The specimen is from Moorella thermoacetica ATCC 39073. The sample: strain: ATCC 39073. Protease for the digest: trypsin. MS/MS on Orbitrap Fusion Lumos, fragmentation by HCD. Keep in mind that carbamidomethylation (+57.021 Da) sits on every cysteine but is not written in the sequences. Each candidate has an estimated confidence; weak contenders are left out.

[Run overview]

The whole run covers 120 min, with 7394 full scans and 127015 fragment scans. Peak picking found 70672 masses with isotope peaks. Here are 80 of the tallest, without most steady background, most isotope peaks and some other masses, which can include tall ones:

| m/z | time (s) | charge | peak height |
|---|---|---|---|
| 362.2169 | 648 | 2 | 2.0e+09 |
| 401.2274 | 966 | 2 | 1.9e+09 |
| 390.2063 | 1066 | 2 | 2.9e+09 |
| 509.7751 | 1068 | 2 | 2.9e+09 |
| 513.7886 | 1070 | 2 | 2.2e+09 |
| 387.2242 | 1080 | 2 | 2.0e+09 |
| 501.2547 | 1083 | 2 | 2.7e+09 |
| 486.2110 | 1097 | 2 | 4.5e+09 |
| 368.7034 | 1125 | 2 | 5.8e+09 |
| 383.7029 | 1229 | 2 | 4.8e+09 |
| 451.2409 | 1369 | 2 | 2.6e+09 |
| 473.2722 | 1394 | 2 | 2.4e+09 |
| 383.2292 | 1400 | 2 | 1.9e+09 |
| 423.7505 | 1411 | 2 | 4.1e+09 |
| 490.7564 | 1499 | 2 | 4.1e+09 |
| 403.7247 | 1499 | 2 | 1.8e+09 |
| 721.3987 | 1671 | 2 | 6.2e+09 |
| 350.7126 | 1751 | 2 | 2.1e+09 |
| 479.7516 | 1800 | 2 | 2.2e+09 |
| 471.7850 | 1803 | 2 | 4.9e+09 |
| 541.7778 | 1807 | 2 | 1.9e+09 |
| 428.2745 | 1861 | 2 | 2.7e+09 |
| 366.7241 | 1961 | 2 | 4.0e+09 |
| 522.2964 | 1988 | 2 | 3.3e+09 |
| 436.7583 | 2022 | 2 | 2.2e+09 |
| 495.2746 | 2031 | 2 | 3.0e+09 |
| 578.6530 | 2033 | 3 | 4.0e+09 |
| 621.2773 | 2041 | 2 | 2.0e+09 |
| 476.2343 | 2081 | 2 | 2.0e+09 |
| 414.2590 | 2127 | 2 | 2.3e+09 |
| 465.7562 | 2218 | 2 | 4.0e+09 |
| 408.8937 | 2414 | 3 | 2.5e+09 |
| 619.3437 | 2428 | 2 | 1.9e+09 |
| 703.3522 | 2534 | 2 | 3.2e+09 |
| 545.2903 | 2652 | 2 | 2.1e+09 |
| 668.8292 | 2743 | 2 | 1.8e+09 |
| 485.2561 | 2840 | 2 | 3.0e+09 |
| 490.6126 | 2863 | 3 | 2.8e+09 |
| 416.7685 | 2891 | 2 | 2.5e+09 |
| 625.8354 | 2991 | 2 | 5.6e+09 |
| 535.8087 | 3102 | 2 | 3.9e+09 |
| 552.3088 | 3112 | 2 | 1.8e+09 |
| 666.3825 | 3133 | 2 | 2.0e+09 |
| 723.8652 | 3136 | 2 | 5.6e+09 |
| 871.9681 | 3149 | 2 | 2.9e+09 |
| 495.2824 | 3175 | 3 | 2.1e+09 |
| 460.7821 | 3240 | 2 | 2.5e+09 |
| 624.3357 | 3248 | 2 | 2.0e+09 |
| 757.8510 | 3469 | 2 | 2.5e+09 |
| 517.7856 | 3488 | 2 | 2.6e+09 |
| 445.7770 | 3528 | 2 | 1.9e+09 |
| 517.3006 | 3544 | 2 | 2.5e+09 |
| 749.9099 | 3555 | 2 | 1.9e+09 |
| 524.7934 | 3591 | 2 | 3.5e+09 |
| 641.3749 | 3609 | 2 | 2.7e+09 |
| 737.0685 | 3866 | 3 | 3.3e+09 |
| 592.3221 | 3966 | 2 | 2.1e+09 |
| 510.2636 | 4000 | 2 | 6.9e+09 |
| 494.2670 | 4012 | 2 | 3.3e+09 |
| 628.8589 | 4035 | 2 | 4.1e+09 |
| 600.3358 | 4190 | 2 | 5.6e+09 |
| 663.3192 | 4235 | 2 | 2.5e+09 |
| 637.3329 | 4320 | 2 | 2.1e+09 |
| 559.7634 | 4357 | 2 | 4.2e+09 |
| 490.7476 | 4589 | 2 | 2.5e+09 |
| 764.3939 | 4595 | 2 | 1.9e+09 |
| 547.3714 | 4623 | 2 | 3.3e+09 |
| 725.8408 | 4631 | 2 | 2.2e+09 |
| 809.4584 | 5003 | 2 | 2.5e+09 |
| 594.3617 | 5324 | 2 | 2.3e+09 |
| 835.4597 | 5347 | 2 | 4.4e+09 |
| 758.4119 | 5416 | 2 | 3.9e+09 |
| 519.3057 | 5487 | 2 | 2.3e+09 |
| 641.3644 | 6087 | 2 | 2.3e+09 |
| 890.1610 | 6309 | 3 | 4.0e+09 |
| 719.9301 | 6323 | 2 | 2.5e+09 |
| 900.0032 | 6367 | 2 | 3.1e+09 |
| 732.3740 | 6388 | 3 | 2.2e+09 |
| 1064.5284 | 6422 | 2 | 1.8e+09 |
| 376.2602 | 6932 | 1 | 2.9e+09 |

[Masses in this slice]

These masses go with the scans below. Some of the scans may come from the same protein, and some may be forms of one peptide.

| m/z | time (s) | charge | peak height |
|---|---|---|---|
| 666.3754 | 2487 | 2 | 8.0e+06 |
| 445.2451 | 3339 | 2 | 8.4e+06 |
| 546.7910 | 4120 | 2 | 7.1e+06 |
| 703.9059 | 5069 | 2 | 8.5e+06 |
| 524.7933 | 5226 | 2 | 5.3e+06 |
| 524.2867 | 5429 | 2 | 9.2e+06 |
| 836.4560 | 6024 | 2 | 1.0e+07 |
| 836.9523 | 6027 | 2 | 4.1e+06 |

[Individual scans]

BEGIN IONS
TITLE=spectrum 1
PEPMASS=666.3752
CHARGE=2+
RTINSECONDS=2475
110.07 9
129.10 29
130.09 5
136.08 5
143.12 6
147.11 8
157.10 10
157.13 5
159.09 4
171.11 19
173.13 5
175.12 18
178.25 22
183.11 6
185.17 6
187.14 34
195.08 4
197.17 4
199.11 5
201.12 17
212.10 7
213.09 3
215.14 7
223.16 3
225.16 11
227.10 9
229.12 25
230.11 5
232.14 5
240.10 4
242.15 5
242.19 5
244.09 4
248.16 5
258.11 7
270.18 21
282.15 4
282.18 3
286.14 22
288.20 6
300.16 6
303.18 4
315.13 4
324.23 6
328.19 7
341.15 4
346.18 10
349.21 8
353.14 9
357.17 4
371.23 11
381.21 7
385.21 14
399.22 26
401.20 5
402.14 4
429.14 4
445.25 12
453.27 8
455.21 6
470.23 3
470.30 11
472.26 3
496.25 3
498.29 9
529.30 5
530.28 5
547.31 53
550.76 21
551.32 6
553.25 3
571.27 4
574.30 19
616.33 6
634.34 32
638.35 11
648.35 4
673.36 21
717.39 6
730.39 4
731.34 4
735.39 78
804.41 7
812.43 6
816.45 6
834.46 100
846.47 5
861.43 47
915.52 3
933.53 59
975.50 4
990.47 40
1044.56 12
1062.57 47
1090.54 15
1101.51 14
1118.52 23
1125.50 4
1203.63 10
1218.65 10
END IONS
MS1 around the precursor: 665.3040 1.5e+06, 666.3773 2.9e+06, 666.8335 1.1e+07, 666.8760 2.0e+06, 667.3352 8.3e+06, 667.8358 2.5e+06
Labelled peaks:
- 147.11: y1
- 248.16: y2
- 349.21: y3
- 547.31: y5
- 634.34: y6
- 735.39: y7
- 834.46: y8
- 933.53: y9
- 1062.57: y10
- 1218.65: y12
- 171.11: b2
- 270.18: b3
- 399.22: b4
- 498.29: b5
- 129.10: y1-H2O
- 130.09: y1-NH3
- 529.30: y5-H2O
- 530.28: y5-NH3
- 616.33: y6-H2O
- 816.45: y8-H2O
- 915.52: y9-H2O
- 1044.56: y10-H2O
- 381.21: b4-H2O
- 143.12: a2
- 242.19: a3
- 371.23: a4
- 470.30: a5
- 157.10: GV internal
- 173.13: VT-CO internal
- 183.11: VT-H2O internal
- 199.11: PT internal
- 201.12: VT internal
- 229.12: VE internal
- 282.15: PTT-H2O internal
- 286.14: GVE internal
- 300.16: PTT internal
- 328.19: VEV internal
- 385.21: GVEV internal
- 401.20: PTTT internal
Match: LGVEVVTSPTTTK - 99%
Probable second peptide in the scan: TLQEGMVEVGNR (2+, m/z 666.83): y1 175.12, b2 215.14, y3 346.18, y4 445.25, y5 574.30, y6 673.36, y7 804.41, y8 861.43, y9 990.47, y10 1118.52

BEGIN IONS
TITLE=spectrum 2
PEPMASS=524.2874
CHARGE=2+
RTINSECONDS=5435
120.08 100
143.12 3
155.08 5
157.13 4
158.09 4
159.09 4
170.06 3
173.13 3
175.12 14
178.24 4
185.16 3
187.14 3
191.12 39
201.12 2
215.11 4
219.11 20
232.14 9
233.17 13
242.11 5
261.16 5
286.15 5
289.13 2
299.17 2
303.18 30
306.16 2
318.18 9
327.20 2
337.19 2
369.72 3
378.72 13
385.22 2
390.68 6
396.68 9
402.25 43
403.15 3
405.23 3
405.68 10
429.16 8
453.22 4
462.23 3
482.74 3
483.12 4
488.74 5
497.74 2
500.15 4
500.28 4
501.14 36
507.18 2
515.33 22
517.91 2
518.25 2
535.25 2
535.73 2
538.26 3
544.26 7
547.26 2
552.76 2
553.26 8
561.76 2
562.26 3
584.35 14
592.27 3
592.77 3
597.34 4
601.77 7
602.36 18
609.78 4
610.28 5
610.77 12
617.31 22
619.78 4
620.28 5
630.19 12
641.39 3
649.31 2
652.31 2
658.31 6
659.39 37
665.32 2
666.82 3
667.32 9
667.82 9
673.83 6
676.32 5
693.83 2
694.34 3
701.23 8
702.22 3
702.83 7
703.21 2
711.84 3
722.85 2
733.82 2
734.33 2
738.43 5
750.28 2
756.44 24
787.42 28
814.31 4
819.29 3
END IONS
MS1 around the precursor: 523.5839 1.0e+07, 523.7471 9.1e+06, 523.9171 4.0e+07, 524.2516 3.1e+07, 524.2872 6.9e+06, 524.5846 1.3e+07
Labelled peaks:
- 175.12: y1
- 405.23: y3
- 617.31: y5
- 787.42: y7
- 261.16: b2
- 318.18: b3
- 158.09: y1-NH3
- 233.17: a2
- 120.08: imm. F
Match: FLGLPDMVR - 90%

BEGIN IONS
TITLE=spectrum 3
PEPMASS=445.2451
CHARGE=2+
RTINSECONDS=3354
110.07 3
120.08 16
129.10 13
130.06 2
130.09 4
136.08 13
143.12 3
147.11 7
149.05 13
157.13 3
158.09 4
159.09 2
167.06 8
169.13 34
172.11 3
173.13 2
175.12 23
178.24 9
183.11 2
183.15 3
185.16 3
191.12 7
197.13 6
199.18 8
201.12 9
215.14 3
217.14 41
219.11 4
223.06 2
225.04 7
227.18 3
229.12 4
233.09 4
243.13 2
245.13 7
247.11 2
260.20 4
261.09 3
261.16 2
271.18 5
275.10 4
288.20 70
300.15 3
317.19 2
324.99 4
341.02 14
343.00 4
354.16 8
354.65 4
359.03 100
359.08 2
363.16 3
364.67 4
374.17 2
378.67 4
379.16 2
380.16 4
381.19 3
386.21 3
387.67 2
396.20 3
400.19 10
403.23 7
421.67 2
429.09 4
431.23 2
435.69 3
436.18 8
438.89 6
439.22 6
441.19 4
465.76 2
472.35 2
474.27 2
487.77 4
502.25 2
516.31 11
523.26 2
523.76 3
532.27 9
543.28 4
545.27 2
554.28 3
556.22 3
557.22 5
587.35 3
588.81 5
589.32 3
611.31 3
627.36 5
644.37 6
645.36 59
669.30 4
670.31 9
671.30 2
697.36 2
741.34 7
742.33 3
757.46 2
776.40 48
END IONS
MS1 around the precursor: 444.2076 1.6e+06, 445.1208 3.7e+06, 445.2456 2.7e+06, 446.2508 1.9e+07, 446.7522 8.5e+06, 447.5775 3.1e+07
Labelled peaks:
- 175.12: y1
- 288.20: y2
- 403.23: y3
- 516.31: y4
- 645.36: y5
- 776.40: y6
- 245.13: b2
- 374.17: b3
- 158.09: y1-NH3
- 271.18: y2-NH3
- 386.21: y3-NH3
- 697.36: b6-H2O
- 217.14: a2
Match: IMELDIR - 99%

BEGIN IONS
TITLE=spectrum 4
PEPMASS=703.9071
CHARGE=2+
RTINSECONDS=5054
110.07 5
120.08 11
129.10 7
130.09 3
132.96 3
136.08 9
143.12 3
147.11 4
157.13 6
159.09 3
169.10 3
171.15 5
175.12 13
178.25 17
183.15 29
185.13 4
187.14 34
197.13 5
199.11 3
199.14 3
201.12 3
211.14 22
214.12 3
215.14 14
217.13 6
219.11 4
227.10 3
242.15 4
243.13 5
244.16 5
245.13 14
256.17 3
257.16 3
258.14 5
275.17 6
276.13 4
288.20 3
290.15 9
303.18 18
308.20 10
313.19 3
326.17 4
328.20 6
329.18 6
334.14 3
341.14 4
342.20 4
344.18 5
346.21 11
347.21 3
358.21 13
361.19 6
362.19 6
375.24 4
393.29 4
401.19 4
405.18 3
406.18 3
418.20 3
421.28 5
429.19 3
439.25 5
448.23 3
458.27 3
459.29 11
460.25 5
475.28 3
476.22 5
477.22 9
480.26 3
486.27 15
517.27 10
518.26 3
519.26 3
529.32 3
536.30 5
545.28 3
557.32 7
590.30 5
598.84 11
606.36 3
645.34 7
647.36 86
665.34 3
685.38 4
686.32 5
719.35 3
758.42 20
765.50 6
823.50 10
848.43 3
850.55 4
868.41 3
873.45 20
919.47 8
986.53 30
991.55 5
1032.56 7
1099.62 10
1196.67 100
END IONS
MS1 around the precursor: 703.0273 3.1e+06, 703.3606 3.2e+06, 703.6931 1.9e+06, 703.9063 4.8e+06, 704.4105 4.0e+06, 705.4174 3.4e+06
Labelled peaks:
- 175.12: y1
- 303.18: y3
- 418.20: y4
- 517.27: y5
- 645.34: y6
- 758.42: y7
- 873.45: y8
- 986.53: y9
- 1099.62: y10
- 1196.67: y11
- 598.84: y11++
- 647.36: y12++
- 211.14: b2
- 308.20: b3
- 421.28: b4
- 183.15: a2
- 393.29: a4
- 242.15: LQ internal
- 342.20: IID internal
- 439.25: PIID internal
Match: LPPIIDLQVDAGR - 99%

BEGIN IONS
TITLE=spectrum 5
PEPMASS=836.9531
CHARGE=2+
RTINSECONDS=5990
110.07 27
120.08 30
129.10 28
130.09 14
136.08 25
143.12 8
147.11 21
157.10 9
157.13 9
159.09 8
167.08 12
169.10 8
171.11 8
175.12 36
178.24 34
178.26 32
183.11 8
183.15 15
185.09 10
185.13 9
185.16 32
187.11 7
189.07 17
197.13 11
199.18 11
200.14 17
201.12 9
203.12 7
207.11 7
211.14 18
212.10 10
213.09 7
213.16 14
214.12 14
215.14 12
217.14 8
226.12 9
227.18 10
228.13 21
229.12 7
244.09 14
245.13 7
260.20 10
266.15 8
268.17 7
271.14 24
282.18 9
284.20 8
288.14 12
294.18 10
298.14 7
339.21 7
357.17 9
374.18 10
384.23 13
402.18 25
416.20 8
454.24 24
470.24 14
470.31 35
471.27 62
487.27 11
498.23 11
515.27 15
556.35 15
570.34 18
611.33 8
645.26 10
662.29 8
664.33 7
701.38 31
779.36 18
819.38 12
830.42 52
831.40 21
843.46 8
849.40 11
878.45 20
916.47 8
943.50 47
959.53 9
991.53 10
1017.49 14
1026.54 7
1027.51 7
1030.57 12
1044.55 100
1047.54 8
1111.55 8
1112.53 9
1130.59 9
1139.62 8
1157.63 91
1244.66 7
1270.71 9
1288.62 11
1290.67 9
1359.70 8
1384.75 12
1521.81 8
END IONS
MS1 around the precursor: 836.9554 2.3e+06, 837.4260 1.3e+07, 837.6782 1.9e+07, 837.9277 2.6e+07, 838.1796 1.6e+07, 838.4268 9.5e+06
Labelled peaks:
- 175.12: y1
- 471.27: y4
- 570.34: y5
- 701.38: y6
- 830.42: y7
- 943.50: y8
- 1044.55: y9
- 1157.63: y10
- 1270.71: y11
- 1384.75: y12
- 189.07: b2
- 288.14: b3
- 402.18: b4
- 515.27: b5
- 454.24: y4-NH3
- 1026.54: y9-H2O
- 1139.62: y10-H2O
- 498.23: b5-NH3
- 611.33: b6-NH3
- 487.27: a5
- 271.14: GVN internal
- 374.18: LEM internal
- 384.23: GVNI internal
Match: MGVNILTLEMVPQAR as its M+1 isotope - 99%

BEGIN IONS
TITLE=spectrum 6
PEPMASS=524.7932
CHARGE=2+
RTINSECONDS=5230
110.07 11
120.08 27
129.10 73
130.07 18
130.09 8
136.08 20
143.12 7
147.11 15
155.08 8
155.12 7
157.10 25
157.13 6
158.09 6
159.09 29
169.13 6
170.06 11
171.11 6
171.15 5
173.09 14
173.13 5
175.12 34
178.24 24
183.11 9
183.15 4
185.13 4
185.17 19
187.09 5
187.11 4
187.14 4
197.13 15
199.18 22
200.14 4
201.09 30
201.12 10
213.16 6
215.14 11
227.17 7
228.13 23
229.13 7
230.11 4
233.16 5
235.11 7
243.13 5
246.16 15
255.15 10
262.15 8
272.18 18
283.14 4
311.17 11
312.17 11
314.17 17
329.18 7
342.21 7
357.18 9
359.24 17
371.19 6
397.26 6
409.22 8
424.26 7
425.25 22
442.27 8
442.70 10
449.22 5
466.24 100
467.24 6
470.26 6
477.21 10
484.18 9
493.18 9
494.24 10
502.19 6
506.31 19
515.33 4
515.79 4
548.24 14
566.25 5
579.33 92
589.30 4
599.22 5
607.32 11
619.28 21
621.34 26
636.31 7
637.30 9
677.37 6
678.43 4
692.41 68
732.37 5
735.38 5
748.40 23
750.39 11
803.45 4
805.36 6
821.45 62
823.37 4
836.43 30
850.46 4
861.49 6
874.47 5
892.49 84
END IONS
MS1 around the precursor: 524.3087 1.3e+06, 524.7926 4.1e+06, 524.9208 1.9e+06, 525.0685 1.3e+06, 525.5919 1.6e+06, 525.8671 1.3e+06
Labelled peaks:
- 175.12: y1
- 262.15: y2
- 409.22: y3
- 466.24: y4
- 579.33: y5
- 692.41: y6
- 821.45: y7
- 892.49: y8
- 157.10: b2
- 228.13: b3
- 357.18: b4
- 470.26: b5
- 874.47: b9
- 158.09: y1-NH3
- 449.22: y4-NH3
- 803.45: y7-H2O
- 129.10: a2
- 200.14: a3
- 329.18: a4
- 442.27: a5
- 515.79: precursor-H2O++
- 143.12: VA-CO internal
- 171.11: VA internal
- 173.09: AE-CO internal
- 199.18: LL-CO internal
- 201.09: AE internal
- 227.17: LL internal
- 235.11: FS internal
- 314.17: AEL internal
- 120.08: imm. F
Match: GVAELLGFSR - 99%
Probable second peptide in the scan: ELDHAAWEDFLAR (3+, m/z 524.92): b2 243.13, y2 246.16, y3 359.24, y4 506.31, b5 566.25, y5 621.34, b6 637.30, b7 823.37

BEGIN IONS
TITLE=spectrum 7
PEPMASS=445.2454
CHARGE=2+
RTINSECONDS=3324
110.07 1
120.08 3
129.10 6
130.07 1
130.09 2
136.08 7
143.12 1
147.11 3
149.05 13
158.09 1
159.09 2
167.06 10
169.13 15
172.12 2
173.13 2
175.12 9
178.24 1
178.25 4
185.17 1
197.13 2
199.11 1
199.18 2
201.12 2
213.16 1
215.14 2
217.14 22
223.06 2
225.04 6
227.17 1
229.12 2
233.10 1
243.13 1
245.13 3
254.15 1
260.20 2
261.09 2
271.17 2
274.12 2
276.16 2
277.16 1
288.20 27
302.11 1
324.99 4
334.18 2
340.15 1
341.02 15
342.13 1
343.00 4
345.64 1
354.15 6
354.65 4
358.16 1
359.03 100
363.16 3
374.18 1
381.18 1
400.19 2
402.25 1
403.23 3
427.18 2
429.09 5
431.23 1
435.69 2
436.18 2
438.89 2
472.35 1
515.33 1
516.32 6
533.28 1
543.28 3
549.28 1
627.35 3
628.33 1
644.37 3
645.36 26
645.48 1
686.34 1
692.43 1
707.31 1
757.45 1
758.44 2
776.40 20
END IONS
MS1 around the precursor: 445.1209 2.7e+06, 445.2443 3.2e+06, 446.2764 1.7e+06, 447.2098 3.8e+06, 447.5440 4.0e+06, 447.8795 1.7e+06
The same precursor as scan 3 and at about the same time. Recurring here: that scan's b2, b3, y1, y2, y3, y4, y5 and y6.
Labelled peaks:
- 175.12: y1
- 288.20: y2
- 403.23: y3
- 516.32: y4
- 645.36: y5
- 776.40: y6
- 245.13: b2
- 374.18: b3
- 158.09: y1-NH3
- 271.17: y2-NH3
- 627.35: y5-H2O
- 628.33: y5-NH3
- 217.14: a2
- 340.15: ELD-H2O internal
- 358.16: ELD internal
Match: IMELDIR - 99%

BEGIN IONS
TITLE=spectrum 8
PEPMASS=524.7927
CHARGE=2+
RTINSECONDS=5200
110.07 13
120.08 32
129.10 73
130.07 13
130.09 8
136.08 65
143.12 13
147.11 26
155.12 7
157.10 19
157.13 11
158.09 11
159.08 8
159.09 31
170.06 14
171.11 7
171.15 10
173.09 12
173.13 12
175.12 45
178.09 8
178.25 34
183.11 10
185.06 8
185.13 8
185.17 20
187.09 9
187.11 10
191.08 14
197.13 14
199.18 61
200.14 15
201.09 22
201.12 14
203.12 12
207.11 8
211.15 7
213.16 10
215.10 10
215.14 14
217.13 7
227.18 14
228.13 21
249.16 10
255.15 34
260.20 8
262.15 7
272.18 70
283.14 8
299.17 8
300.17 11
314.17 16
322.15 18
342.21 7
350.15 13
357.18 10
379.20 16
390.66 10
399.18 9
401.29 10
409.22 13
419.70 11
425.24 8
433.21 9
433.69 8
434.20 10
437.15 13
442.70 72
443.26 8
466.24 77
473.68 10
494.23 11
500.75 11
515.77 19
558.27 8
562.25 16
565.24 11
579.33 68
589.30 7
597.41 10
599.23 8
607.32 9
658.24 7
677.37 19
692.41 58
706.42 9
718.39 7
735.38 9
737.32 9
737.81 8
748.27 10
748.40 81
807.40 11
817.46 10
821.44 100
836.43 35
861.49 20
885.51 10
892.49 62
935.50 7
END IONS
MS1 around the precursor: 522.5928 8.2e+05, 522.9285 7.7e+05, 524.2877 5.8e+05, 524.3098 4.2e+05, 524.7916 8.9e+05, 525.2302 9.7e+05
Same precursor as scan 6. Recurring here: scan 6's b4, y1, y2, y3, y4, y5, y6 and y8.
Labelled peaks:
- 175.12: y1
- 262.15: y2
- 409.22: y3
- 466.24: y4
- 579.33: y5
- 692.41: y6
- 892.49: y8
- 157.10: b2
- 228.13: b3
- 357.18: b4
- 158.09: y1-NH3
- 129.10: a2
- 200.14: a3
- 314.17: AEL internal
- 120.08: imm. F
Match: GVAELLGFSR - 99%

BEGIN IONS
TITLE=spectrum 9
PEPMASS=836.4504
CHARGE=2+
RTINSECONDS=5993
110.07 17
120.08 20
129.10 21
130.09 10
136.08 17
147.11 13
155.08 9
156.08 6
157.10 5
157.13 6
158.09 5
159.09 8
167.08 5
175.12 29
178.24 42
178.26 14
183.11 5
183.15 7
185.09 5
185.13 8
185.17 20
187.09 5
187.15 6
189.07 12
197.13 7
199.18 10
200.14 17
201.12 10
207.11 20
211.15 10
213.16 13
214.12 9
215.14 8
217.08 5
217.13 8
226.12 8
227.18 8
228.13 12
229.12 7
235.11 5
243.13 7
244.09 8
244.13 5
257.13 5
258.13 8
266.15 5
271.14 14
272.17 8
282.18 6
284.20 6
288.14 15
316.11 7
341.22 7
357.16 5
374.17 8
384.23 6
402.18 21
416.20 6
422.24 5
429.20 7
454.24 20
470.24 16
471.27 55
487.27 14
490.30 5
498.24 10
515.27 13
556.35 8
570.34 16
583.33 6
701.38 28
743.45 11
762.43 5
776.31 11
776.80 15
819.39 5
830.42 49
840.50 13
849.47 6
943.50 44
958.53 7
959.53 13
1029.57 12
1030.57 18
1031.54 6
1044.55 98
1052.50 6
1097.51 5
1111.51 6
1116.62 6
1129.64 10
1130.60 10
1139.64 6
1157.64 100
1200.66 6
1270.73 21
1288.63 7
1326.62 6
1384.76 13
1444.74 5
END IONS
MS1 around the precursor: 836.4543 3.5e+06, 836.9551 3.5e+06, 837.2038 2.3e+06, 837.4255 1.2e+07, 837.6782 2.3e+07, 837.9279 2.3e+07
Labelled peaks:
- 175.12: y1
- 471.27: y4
- 570.34: y5
- 701.38: y6
- 830.42: y7
- 943.50: y8
- 1044.55: y9
- 1157.64: y10
- 1270.73: y11
- 1384.76: y12
- 189.07: b2
- 288.14: b3
- 402.18: b4
- 515.27: b5
- 158.09: y1-NH3
- 454.24: y4-NH3
- 1139.64: y10-H2O
- 498.24: b5-NH3
- 487.27: a5
- 129.10: GV-CO internal
- 157.10: GV internal
- 187.15: LT-CO internal
- 197.13: VP internal
- 199.18: IL-CO internal
- 200.14: NI-CO internal
- 214.12: VN internal
- 215.14: LT internal
- 226.12: PQ internal
- 227.18: IL internal
- 228.13: NI internal
- 243.13: LE internal
- 271.14: GVN internal
- 341.22: NIL internal
- 374.17: LEM internal
- 384.23: GVNI internal
Match: MGVNILTLEMVPQAR - 99%

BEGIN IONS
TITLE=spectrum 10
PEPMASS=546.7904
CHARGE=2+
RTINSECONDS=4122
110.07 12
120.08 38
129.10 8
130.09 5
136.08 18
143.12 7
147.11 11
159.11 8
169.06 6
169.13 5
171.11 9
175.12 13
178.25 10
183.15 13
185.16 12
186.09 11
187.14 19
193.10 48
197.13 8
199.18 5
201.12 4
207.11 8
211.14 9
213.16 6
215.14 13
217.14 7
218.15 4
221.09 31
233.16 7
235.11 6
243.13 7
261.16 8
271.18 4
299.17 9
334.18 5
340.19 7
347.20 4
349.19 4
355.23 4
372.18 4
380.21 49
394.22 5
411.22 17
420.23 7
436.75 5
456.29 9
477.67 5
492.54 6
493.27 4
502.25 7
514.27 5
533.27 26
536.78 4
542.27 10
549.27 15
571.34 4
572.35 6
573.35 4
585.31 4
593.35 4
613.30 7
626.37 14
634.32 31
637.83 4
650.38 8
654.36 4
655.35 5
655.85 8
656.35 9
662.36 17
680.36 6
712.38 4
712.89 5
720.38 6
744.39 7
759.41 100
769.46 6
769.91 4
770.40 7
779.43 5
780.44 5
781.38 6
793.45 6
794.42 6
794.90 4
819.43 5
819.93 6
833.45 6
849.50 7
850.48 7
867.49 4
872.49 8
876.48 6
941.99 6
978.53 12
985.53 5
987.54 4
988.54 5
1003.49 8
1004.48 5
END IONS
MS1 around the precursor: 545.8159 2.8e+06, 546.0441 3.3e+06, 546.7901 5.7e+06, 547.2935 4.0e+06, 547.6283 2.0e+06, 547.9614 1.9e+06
Labelled peaks:
- 147.11: y1
- 218.15: y2
- 349.19: y3
- 420.23: y4
- 549.27: y5
- 662.36: y6
- 759.41: y7
- 380.21: y7++
- 872.49: y8
- 436.75: y8++
- 221.09: b2
- 334.18: b3
- 744.39: b7
- 129.10: y1-H2O
- 130.09: y1-NH3
- 201.12: y2-NH3
- 655.35: b6-H2O
- 193.10: a2
- 340.19: PLE internal
- 411.22: PLEA internal
- 542.27: PLEAM internal
- 613.30: PLEAMA internal
- 136.08: imm. Y
Match: GYLPLEAMAK - 99%

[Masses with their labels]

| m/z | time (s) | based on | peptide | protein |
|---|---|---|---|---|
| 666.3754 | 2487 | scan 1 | LGVEVVTSPTTTK | DUF2229 domain-containing protein (Q2RJC4) |
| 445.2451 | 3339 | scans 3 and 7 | IMELDIR | DUF2229 domain-containing protein (Q2RJC4) |
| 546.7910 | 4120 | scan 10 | GYLPLEAMAK | DUF2229 domain-containing protein (Q2RJC4) |
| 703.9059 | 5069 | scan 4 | LPPIIDLQVDAGR | DUF2229 domain-containing protein (Q2RJC4) |
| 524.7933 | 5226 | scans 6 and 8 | GVAELLGFSR | DUF2229 domain-containing protein (Q2RJC4) |
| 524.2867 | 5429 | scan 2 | FLGLPDMVR | DUF2229 domain-containing protein (Q2RJC4) |
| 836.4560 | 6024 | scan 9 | MGVNILTLEMVPQAR | DUF2229 domain-containing protein (Q2RJC4) |
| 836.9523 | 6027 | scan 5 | MGVNILTLEMVPQAR as its M+1 isotope | DUF2229 domain-containing protein (Q2RJC4) |

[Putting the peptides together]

- Scans 1, 2, 3, 4, 5, 6, 7, 8, 9 and 10: 7 peptides of DUF2229 domain-containing protein (Moth_1151, Q2RJC4). These scans cover residues 27-39, 92-100, 106-118, 129-138, 162-171, 214-228 and 281-287 of its 328 residues.